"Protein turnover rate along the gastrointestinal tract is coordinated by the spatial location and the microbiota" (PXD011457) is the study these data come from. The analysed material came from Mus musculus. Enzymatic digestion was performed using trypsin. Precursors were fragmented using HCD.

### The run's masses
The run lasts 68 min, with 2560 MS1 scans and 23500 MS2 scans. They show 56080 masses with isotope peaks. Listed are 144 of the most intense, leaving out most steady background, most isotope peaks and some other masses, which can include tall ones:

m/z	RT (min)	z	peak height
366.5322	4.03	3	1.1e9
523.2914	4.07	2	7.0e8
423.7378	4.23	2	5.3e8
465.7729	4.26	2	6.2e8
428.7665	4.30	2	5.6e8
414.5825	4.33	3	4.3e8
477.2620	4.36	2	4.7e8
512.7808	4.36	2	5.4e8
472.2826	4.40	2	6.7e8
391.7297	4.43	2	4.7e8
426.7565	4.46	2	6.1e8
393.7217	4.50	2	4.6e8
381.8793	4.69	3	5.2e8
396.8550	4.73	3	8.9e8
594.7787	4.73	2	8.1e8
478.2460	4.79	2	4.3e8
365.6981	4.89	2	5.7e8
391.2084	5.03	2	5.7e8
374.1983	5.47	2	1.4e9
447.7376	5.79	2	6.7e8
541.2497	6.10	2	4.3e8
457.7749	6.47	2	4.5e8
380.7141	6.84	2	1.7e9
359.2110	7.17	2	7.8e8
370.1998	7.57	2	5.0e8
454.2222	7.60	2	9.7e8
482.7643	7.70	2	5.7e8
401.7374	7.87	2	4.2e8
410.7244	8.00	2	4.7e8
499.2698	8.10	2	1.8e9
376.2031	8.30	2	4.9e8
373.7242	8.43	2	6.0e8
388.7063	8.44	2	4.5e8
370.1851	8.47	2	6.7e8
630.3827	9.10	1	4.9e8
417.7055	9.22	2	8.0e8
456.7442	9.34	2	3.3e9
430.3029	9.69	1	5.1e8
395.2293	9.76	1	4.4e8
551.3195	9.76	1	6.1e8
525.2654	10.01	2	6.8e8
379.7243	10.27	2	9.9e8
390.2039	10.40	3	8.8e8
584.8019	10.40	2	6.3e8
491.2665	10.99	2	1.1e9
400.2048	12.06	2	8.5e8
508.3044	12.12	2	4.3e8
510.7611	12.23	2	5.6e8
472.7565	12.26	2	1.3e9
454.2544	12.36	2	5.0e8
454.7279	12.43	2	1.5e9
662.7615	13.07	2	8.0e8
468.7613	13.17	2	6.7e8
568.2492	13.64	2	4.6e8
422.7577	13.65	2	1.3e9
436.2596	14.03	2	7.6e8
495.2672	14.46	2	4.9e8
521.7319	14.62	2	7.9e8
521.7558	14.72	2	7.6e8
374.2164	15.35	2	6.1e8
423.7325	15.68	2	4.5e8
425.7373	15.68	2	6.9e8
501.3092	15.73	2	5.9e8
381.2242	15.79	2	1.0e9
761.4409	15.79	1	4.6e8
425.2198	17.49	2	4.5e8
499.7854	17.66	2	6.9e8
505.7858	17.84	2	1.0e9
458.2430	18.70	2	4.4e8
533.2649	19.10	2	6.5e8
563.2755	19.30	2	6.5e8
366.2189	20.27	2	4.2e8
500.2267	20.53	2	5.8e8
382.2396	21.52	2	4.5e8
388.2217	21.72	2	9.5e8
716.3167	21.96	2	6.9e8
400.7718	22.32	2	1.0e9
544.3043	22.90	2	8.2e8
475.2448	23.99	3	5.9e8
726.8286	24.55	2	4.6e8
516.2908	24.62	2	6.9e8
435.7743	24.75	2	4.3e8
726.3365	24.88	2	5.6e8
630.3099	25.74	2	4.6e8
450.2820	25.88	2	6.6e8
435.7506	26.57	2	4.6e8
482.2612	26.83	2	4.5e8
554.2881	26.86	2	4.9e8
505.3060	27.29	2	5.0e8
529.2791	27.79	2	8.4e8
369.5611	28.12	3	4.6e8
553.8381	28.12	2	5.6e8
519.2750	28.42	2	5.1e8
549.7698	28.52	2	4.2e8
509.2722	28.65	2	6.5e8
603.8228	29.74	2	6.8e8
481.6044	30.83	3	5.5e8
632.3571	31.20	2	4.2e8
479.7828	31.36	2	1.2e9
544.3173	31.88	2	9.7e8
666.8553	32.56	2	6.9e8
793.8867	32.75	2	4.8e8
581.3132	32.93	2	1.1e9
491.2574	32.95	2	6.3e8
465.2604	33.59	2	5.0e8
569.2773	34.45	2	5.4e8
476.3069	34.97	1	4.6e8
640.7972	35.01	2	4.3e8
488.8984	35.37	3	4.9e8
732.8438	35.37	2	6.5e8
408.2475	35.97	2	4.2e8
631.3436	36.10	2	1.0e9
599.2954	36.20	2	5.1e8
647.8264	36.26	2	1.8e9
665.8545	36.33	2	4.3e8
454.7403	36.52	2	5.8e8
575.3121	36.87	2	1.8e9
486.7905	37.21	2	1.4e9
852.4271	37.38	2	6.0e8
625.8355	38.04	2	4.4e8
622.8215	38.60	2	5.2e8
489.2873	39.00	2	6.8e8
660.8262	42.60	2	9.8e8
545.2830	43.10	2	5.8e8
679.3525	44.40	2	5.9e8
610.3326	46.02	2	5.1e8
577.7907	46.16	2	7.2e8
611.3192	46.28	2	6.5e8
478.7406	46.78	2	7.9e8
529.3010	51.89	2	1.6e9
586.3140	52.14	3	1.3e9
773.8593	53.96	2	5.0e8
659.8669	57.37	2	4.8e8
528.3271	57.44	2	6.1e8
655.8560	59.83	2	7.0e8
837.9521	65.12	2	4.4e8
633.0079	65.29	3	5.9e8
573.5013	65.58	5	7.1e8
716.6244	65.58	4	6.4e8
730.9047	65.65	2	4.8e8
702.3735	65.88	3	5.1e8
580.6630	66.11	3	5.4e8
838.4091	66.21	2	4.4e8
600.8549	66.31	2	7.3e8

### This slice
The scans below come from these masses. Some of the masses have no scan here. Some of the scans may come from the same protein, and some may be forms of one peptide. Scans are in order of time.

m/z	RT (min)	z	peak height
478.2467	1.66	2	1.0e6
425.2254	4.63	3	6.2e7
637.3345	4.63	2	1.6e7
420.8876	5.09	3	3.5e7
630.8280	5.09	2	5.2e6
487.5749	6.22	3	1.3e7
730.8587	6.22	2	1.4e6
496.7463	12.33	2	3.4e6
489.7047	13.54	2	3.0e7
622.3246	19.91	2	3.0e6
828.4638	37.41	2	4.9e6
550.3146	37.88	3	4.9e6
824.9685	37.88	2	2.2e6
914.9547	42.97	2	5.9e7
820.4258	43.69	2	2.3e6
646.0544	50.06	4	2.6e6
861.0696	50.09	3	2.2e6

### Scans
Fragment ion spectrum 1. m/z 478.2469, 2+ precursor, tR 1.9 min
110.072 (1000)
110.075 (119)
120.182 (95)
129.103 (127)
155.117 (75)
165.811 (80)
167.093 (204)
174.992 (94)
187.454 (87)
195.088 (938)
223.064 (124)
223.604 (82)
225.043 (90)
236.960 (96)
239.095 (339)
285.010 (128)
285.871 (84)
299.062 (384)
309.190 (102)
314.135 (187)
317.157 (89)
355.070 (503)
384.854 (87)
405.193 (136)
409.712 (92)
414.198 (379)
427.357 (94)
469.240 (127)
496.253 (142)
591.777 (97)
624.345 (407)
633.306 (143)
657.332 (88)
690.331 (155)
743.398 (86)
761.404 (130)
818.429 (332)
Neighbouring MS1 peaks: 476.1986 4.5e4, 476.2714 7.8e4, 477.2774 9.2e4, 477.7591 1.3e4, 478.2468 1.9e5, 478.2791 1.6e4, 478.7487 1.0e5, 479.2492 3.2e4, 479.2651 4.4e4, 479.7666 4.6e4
Ranking:
#1 HGHFSSRK (very strong, 99%)
Protein: Unconventional myosin-Id (Myo1d, Q5SYD0)
Peak identities: y5 = 624.345; y6 = 761.404; y7 = 818.429; y7++ = 409.712; b2 = 195.088; b7++ = 405.193; y1-H2O = 129.103; y6-H2O = 743.398; b3-H2O = 314.135; a2 = 167.093; prec-H2O++ = 469.240; imm H = 110.072

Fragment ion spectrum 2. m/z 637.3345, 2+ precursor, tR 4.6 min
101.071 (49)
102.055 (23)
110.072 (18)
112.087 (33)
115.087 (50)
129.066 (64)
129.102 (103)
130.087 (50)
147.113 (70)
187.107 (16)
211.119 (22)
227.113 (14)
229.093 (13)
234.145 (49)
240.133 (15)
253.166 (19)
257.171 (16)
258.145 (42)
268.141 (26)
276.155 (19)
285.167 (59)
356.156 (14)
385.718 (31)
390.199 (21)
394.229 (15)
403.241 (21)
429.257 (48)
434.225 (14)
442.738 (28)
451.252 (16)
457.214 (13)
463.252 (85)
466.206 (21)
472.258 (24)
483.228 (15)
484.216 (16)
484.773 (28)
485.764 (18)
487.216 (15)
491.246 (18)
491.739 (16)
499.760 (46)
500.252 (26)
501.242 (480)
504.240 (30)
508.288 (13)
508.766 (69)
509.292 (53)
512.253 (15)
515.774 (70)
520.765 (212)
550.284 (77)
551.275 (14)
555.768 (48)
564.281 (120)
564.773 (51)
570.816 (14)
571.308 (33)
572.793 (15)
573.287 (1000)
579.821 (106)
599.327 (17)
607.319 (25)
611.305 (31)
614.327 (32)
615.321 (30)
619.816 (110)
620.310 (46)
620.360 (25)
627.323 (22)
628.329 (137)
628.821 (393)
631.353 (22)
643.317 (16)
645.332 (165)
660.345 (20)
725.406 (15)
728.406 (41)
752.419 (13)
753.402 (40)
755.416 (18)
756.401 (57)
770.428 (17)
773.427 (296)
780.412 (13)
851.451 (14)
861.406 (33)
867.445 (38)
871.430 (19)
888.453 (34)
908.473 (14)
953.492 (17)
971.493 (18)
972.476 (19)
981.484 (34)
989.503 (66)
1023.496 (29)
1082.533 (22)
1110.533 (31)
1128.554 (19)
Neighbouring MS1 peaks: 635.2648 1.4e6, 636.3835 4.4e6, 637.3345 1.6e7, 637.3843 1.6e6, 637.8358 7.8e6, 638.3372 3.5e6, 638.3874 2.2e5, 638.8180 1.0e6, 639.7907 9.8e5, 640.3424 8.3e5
Ranking:
#1 GARTDLRNNEK (very strong, 99%)
Protein: Osteoclast-stimulating factor 1 (Ostf1, Q62422)
Peak identities: y1 = 147.113; y2 = 276.155; y3 = 390.199; y4 = 504.240; y5 = 660.345; y6 = 773.427; y7 = 888.453; y8 = 989.503; b2 = 129.066; b3 = 285.167; b5 = 501.242; b6 = 614.327; b7 = 770.428; b7++ = 385.718; b8++ = 442.738; b9++ = 499.760; b10++ = 564.281; y1-H2O = 129.102; y1-NH3 = 130.087; y2-H2O = 258.145; y4-NH3 = 487.216; y5-NH3 = 643.317; y6-H2O = 755.416; y6-NH3 = 756.401; y7-NH3 = 871.430; y8-H2O = 971.493; y8-NH3 = 972.476; b3-NH3 = 268.141; b5-H2O = 483.228; b5-NH3 = 484.216; b7-H2O = 752.419; b7-NH3 = 753.402; b8-NH3 = 867.445; b8-NH3++ = 434.225; b9-NH3 = 981.484; b9-NH3++ = 491.246; b10-NH3 = 1110.533; b10-NH3++ = 555.768; a2 = 101.071; a3 = 257.171; prec-H2O++ = 628.329; prec-NH3++ = 628.821; int NN = 229.093; imm E = 102.055; imm R-NH3 = 112.087

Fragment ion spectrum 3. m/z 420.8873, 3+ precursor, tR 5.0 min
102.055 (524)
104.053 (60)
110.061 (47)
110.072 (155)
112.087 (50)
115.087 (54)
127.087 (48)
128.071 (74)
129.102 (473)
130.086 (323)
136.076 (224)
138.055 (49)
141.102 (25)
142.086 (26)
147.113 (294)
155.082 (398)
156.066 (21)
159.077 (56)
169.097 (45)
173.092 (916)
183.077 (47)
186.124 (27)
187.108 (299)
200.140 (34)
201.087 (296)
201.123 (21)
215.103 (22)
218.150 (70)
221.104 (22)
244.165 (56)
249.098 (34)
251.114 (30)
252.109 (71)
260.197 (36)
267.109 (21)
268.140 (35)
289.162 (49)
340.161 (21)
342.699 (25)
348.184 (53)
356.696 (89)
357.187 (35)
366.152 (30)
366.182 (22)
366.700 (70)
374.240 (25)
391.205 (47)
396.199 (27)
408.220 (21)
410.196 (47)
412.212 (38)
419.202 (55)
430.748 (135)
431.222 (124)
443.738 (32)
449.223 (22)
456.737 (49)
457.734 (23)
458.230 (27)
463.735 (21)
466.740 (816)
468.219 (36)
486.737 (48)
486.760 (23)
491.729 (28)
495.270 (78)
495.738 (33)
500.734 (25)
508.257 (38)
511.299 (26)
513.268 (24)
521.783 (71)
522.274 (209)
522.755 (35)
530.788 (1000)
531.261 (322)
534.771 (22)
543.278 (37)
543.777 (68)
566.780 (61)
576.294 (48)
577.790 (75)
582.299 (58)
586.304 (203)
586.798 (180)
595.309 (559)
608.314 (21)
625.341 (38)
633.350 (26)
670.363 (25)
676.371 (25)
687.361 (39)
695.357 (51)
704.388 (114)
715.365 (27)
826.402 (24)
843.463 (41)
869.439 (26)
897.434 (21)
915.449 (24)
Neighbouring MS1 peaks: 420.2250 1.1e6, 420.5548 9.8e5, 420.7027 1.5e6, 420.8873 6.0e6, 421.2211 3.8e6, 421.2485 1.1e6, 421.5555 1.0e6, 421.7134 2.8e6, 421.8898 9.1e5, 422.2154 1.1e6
Ranking:
#1 AEAERAQRMAK (very strong, 99%)
Protein: Src substrate cortactin (Cttn, Q60598)
Peak identities: y1 = 147.113; y2 = 218.150; y5 = 633.350; y6 = 704.388; y7++ = 430.748; y8++ = 495.270; y9++ = 530.788; y10++ = 595.309; b2 = 201.087; b8++ = 456.737; y1-H2O = 129.102; y1-NH3 = 130.086; y2-H2O = 200.140; y2-NH3 = 201.123; y6-NH3 = 687.361; y7-NH3 = 843.463; y8-NH3++ = 486.760; y9-H2O++ = 521.783; y9-NH3++ = 522.274; y10-H2O++ = 586.304; y10-NH3++ = 586.798; b2-H2O = 183.077; a2 = 173.092; int AER = 357.187; imm E = 102.055; imm M = 104.053; imm R-NH3 = 112.087

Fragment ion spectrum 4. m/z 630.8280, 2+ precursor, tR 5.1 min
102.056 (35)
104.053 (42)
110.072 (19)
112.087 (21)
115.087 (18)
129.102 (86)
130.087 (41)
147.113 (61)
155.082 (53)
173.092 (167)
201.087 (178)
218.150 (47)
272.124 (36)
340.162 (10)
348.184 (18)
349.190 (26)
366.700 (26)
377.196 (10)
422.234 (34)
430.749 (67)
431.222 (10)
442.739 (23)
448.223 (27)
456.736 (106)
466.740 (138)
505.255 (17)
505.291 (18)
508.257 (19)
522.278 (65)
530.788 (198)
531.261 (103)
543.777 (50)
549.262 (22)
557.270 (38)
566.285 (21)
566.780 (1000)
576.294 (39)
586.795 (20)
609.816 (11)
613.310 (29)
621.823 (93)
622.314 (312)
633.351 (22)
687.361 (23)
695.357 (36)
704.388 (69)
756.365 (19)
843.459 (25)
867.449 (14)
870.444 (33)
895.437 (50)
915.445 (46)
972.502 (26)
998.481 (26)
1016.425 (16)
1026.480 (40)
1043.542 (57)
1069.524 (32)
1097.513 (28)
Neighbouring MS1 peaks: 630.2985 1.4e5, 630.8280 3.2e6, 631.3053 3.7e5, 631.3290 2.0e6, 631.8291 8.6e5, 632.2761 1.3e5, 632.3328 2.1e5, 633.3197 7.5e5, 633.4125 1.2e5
Same neutral mass as scan 3, at another charge and at about the same time. Shared peaks include that scan's b2, b8++, y1, y2, y5, y6, y7++ and y9++.
Ranking:
#1 AEAERAQRMAK (very strong, 99%)
Protein: Src substrate cortactin (Cttn, Q60598)
Peak identities: y1 = 147.113; y2 = 218.150; y3 = 349.190; y4 = 505.291; y5 = 633.351; y6 = 704.388; y7++ = 430.749; y9++ = 530.788; b2 = 201.087; b3 = 272.124; b5 = 557.270; b7 = 756.365; b8++ = 456.736; y1-H2O = 129.102; y1-NH3 = 130.087; y6-NH3 = 687.361; y7-NH3 = 843.459; y7-NH3++ = 422.234; y8-NH3 = 972.502; y9-NH3 = 1043.542; y9-NH3++ = 522.278; y10-NH3++ = 586.795; b8-NH3 = 895.437; b8-NH3++ = 448.223; b9-NH3 = 1026.480; b10-NH3 = 1097.513; b10-NH3++ = 549.262; a2 = 173.092; prec-H2O++ = 621.823; prec-NH3++ = 622.314; imm E = 102.056; imm M = 104.053; imm R-NH3 = 112.087

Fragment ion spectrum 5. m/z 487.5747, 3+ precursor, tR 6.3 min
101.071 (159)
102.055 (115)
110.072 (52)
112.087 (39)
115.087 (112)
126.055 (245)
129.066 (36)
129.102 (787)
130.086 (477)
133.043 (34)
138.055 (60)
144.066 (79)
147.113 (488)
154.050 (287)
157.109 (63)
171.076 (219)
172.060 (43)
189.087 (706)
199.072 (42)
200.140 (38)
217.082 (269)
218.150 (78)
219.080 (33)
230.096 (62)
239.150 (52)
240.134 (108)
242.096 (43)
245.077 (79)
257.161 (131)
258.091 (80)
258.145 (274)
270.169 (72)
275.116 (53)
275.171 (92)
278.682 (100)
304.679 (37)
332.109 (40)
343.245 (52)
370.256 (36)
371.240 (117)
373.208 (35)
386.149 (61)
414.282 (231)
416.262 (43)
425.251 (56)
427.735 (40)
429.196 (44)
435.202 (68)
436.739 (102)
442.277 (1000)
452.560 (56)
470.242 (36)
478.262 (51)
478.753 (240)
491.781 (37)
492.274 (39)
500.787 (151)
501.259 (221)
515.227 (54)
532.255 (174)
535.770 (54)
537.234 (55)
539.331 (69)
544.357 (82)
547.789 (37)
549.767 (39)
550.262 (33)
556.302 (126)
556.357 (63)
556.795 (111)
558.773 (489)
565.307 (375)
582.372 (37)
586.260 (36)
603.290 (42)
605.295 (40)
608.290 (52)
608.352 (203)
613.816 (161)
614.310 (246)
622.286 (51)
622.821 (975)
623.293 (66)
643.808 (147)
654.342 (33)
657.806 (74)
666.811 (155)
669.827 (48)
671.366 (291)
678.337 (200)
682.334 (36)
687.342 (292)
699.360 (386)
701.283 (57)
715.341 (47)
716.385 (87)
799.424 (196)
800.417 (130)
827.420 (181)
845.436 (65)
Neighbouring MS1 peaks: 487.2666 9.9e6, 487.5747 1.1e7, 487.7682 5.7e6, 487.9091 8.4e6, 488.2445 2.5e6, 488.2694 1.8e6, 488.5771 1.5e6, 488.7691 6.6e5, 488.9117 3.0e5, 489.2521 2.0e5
Ranking:
#1 SEDEANRDRVAAK (very strong, 99%)
Protein: Heat shock-related 70 kDa protein 2 (Hspa2, P17156)
Peak identities: y1 = 147.113; y2 = 218.150; y5 = 544.357; y9++ = 500.787; y10++ = 565.307; y11++ = 622.821; y12++ = 687.342; b2 = 217.082; b3 = 332.109; b9++ = 537.234; b11++ = 622.286; b12++ = 657.806; y1-H2O = 129.102; y1-NH3 = 130.086; y2-H2O = 200.140; y9-H2O++ = 491.781; y9-NH3++ = 492.274; y10-H2O++ = 556.302; y10-NH3++ = 556.795; y11-H2O++ = 613.816; y11-NH3++ = 614.310; y12-H2O++ = 678.337; b2-H2O = 199.072; a2 = 189.087; imm E = 102.055; imm R-NH3 = 112.087
Probably mixed in: RTIAPC[Carbamidomethyl]QK (2+, m/z 487.27): y2 = 275.171; b3 = 371.240; y3 = 435.202; b4 = 442.277; y4 = 532.255; b5 = 539.331; y5 = 603.290; b6 = 699.360; b7 = 827.420

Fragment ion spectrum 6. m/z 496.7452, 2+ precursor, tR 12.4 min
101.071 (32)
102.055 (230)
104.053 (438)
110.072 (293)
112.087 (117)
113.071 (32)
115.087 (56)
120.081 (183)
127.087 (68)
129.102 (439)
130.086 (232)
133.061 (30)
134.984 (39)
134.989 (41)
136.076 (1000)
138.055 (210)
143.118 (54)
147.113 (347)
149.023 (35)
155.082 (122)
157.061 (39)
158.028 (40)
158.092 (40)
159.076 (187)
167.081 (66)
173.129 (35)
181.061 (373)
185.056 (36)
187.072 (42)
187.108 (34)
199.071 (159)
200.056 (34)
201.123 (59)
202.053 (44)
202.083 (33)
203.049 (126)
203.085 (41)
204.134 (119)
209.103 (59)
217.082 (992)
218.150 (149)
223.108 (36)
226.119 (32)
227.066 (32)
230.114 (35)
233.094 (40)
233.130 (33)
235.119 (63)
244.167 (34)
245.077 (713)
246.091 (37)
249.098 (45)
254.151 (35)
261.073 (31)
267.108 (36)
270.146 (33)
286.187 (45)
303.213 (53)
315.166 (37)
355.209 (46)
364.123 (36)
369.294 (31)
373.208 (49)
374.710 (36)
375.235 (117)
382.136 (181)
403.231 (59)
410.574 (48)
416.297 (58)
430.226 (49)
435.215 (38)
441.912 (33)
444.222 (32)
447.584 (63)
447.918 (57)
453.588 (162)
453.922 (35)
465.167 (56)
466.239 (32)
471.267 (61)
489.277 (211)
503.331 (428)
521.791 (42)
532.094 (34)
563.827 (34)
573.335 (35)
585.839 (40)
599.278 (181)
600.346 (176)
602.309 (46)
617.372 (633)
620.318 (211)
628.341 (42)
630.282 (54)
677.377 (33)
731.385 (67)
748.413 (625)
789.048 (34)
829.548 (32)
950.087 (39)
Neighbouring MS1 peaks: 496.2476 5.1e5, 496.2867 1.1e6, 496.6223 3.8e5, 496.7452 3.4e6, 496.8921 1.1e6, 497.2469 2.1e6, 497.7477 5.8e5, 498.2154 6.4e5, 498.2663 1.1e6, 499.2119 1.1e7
Ranking:
#1 DEMNSLRK (very strong, 99%)
Protein: Choline/ethanolamine kinase (Chkb, O55229)
Peak identities: y1 = 147.113; y2 = 303.213; y3 = 416.297; y4 = 503.331; y5 = 617.372; y6 = 748.413; y6++ = 374.710; b2 = 245.077; y1-H2O = 129.102; y1-NH3 = 130.086; y2-NH3 = 286.187; y5-NH3 = 600.346; y6-NH3 = 731.385; y7-H2O++ = 430.226; b2-H2O = 227.066; a2 = 217.082; int NSL = 315.166; int NSLR = 471.267; imm E = 102.055; imm M = 104.053; imm R-NH3 = 112.087

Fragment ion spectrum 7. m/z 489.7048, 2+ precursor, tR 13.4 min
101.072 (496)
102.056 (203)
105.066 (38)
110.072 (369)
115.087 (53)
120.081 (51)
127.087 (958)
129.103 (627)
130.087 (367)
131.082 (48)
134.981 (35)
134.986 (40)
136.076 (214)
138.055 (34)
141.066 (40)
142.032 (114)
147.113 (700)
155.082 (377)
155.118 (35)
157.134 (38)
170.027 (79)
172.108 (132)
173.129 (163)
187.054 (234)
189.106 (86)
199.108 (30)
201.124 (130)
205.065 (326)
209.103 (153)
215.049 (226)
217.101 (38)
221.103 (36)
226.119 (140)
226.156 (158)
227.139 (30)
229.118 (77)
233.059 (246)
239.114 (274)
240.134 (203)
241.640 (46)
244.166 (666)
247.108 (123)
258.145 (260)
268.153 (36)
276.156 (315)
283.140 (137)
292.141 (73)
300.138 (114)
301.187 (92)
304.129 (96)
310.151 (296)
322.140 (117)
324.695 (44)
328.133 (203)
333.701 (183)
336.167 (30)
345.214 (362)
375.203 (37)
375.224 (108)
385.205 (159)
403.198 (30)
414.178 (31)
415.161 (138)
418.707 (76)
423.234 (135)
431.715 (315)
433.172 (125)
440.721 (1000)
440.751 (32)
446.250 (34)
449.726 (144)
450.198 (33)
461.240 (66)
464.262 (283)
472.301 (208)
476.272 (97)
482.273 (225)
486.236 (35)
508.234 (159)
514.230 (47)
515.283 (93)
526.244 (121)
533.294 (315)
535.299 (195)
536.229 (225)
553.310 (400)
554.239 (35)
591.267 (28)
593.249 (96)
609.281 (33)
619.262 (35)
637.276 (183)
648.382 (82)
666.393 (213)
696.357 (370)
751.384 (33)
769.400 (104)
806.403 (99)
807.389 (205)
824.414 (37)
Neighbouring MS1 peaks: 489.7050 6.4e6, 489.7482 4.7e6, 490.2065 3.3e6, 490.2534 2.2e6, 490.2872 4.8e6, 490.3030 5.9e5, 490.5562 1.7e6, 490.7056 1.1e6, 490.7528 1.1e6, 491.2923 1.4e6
Ranking: unassigned
A peptide near this m/z would explain some peaks: GPQYGTVEK (2+, m/z 489.75): y1 = 147.113; b2 = 155.082; y2 = 276.156; b3 = 283.140; y3 = 375.224; y4 = 476.272; y5 = 533.294; y6 = 696.357; y7 = 824.414

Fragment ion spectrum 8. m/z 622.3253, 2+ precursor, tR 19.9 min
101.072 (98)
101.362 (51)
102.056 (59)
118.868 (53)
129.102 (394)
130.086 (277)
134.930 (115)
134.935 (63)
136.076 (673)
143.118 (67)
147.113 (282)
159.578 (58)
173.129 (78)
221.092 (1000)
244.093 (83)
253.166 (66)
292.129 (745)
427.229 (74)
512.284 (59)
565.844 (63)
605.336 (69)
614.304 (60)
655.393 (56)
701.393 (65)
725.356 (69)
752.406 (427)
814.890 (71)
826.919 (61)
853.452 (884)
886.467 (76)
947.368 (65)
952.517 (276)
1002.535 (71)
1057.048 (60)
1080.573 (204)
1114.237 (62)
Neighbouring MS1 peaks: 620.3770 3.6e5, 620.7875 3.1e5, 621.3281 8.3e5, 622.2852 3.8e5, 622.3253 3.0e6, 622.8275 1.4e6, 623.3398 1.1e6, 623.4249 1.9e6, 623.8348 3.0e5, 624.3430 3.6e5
Ranking:
#1 YGAVTFSRSQK (very strong, 99%)
Protein: Murinoglobulin-1 (Mug1, P28665)
Peak identities: y1 = 147.113; y5 = 605.336; y6 = 752.406; y7 = 853.452; y7++ = 427.229; y8 = 952.517; y9++ = 512.284; y10 = 1080.573; b2 = 221.092; b3 = 292.129; y1-H2O = 129.102; y1-NH3 = 130.086; imm Q = 101.072; imm Y = 136.076

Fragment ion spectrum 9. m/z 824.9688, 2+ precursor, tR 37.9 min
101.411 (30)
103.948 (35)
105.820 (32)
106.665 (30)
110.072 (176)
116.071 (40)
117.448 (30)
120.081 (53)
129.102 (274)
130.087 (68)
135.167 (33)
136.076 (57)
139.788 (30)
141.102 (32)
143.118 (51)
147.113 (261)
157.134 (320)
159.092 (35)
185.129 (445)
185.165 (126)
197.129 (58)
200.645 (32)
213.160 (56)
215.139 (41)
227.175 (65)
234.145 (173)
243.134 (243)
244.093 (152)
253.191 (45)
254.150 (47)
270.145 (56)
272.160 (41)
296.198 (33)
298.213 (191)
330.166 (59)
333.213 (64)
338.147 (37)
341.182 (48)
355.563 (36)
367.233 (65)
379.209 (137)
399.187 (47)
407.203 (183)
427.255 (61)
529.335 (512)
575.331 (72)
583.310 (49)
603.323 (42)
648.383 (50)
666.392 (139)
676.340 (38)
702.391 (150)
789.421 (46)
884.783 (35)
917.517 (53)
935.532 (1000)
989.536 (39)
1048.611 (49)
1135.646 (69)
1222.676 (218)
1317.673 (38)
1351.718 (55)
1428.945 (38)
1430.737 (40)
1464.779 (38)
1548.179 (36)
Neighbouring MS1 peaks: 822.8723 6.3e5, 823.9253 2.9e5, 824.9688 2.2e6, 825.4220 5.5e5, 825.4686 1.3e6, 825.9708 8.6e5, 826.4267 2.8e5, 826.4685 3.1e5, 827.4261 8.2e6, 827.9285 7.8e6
Ranking:
#1 ALLESSLPATHPVVSK (very strong, 99%)
Protein: Murinoglobulin-1 (Mug1, P28665)
Peak identities: y1 = 147.113; y2 = 234.145; y3 = 333.213; y5 = 529.335; y6 = 666.392; y9 = 935.532; y10 = 1048.611; y11 = 1135.646; y12 = 1222.676; y13 = 1351.718; b2 = 185.129; b3 = 298.213; b4 = 427.255; y1-H2O = 129.102; y1-NH3 = 130.087; y6-H2O = 648.383; y9-H2O = 917.517; b6-H2O = 583.310; a2 = 157.134; int PV = 197.129; int LE-CO = 215.139; int LL = 227.175; int LE = 243.134; int PAT = 270.145; int PVV = 296.198; int LES = 330.166; int PATH = 407.203; int PATHPV = 603.323; imm H = 110.072

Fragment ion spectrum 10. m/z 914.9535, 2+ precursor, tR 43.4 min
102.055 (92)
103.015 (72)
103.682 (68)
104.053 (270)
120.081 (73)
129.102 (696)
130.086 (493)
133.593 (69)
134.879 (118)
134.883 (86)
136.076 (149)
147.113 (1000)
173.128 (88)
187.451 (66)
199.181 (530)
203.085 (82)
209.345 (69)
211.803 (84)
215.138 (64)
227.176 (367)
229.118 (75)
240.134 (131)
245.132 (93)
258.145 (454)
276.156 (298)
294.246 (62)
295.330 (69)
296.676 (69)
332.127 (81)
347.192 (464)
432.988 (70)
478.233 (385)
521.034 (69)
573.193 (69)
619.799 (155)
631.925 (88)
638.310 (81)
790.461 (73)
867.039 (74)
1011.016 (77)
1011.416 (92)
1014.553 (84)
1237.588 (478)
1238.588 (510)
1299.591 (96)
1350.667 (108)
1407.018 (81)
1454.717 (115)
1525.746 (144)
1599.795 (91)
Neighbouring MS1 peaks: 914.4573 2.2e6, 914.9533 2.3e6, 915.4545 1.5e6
Ranking: no confident match

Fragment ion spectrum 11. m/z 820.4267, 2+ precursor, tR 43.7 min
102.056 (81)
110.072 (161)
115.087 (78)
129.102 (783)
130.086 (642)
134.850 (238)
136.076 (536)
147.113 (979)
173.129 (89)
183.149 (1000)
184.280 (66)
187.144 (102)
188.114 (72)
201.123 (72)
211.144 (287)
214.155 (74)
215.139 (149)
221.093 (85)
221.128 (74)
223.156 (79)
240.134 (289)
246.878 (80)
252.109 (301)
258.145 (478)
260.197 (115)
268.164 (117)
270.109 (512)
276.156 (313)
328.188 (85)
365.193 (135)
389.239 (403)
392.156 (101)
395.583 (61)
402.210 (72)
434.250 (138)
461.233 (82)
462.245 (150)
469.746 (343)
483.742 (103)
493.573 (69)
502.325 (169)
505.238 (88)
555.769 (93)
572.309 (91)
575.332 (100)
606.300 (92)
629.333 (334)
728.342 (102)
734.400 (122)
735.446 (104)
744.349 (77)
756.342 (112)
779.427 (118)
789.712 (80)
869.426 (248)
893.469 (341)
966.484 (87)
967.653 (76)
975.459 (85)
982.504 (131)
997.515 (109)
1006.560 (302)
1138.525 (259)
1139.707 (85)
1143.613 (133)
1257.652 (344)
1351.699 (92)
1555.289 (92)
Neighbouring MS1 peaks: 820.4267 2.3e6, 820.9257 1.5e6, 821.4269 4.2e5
Ranking:
#1 GDPIGGHINNYLLEK (very strong, 99%)
Protein: Unconventional myosin-Id (Myo1d, Q5SYD0)
Peak identities: y1 = 147.113; y2 = 276.156; y3 = 389.239; y4 = 502.325; y6 = 779.427; y7 = 893.469; y8 = 1006.560; y9 = 1143.613; y9++ = 572.309; y11 = 1257.652; y11++ = 629.333; y13++ = 734.400; b3 = 270.109; b10 = 975.459; b11 = 1138.525; y1-H2O = 129.102; y1-NH3 = 130.086; y2-H2O = 258.145; b8-H2O++ = 365.193; int PI-CO = 183.149; int PI = 211.144; int GGH = 252.109; int PIG = 268.164; int NNY = 392.156; int PIGGH = 462.245; int INNY = 505.238; int PIGGHI = 575.332; imm E = 102.056; imm H = 110.072; imm Y = 136.076

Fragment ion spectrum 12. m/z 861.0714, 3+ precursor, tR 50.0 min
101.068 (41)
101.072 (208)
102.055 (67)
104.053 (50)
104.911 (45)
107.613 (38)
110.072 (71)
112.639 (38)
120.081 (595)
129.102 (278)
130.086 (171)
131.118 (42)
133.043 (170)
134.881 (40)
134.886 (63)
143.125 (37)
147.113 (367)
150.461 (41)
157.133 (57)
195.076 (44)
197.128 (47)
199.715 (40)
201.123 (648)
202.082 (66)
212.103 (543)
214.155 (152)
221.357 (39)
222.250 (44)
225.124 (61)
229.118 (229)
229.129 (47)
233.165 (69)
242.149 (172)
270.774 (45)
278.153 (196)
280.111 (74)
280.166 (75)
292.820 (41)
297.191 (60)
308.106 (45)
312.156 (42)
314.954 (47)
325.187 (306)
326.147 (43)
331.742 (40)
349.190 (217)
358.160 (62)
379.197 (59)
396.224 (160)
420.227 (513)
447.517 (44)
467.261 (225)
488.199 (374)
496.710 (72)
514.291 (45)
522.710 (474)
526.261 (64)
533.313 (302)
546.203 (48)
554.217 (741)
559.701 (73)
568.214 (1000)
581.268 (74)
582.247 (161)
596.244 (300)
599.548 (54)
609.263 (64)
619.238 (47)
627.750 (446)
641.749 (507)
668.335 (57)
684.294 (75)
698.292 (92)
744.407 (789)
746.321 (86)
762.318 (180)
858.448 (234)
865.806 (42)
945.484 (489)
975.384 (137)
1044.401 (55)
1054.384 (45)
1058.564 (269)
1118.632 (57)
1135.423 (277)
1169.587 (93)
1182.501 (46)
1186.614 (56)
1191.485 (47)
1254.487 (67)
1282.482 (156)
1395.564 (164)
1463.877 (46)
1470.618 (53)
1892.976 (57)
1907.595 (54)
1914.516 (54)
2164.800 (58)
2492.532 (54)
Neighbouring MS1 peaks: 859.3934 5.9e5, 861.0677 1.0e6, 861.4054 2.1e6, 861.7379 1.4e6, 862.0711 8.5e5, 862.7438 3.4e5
Ranking:
#1 DLENHHNDC[Carbamidomethyl]FIQLSNPNIAAMK (very strong, 99%)
Protein: Uridine phosphorylase 1 (Upp1, P52624)
Peak identities: y1 = 147.113; y2 = 278.153; y3 = 349.190; y4 = 420.227; y5 = 533.313; y7 = 744.407; y8 = 858.448; y9 = 945.484; y10 = 1058.564; y11 = 1186.614; b2 = 229.118; b3 = 358.160; b5 = 609.263; b6 = 746.321; b8 = 975.384; b8++ = 488.199; b9 = 1135.423; b9++ = 568.214; b10 = 1282.482; b10++ = 641.749; b11 = 1395.564; b11++ = 698.292; b12++ = 762.318; y1-H2O = 129.102; y1-NH3 = 130.086; y11-NH3 = 1169.587; b9-NH3++ = 559.701; a2 = 201.123; a5 = 581.268; a10 = 1254.487; int SN = 202.082; int NP = 212.103; int IQ-CO = 214.155; int IQ = 242.149; int C[Carbamidomethyl]F-CO = 280.111; int C[Carbamidomethyl]F = 308.106; int PNI = 325.187; int NPN = 326.147; int PNIA = 396.224; int PNIAA = 467.261; imm Q = 101.072; imm E = 102.055; imm M = 104.053; imm H = 110.072; imm F = 120.081; imm C(cam) = 133.043

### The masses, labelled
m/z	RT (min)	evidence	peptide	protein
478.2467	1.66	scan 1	HGHFSSRK	Myo1d
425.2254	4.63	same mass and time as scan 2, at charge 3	GARTDLRNNEK	Ostf1
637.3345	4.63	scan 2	GARTDLRNNEK	Ostf1
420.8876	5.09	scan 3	AEAERAQRMAK	Cttn
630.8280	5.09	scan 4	AEAERAQRMAK	Cttn
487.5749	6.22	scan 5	SEDEANRDRVAAK	Hspa2
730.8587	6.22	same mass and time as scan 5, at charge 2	SEDEANRDRVAAK	Hspa2
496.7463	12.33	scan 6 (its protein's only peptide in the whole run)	DEMNSLRK	Chkb (rests on one peptide)
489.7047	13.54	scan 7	not assigned	-
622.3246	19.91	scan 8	YGAVTFSRSQK	Mug1
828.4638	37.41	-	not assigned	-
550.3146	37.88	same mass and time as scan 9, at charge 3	ALLESSLPATHPVVSK	Mug1
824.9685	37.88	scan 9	ALLESSLPATHPVVSK	Mug1
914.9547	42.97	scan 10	not assigned	-
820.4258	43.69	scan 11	GDPIGGHINNYLLEK	Myo1d
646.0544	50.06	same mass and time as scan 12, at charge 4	DLENHHNDC[Carbamidomethyl]FIQLSNPNIAAMK	Upp1
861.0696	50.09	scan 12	DLENHHNDC[Carbamidomethyl]FIQLSNPNIAAMK	Upp1

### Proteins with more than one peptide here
- Scans 1 and 11: 2 peptides of Unconventional myosin-Id (Myo1d, Q5SYD0). These scans cover residues 174-188 and 482-489 of its 1006 residues.
- Scans 8 and 9: 2 peptides of Murinoglobulin-1 (Mug1, P28665). These scans cover residues 1110-1125 and 1266-1276 of its 1476 residues.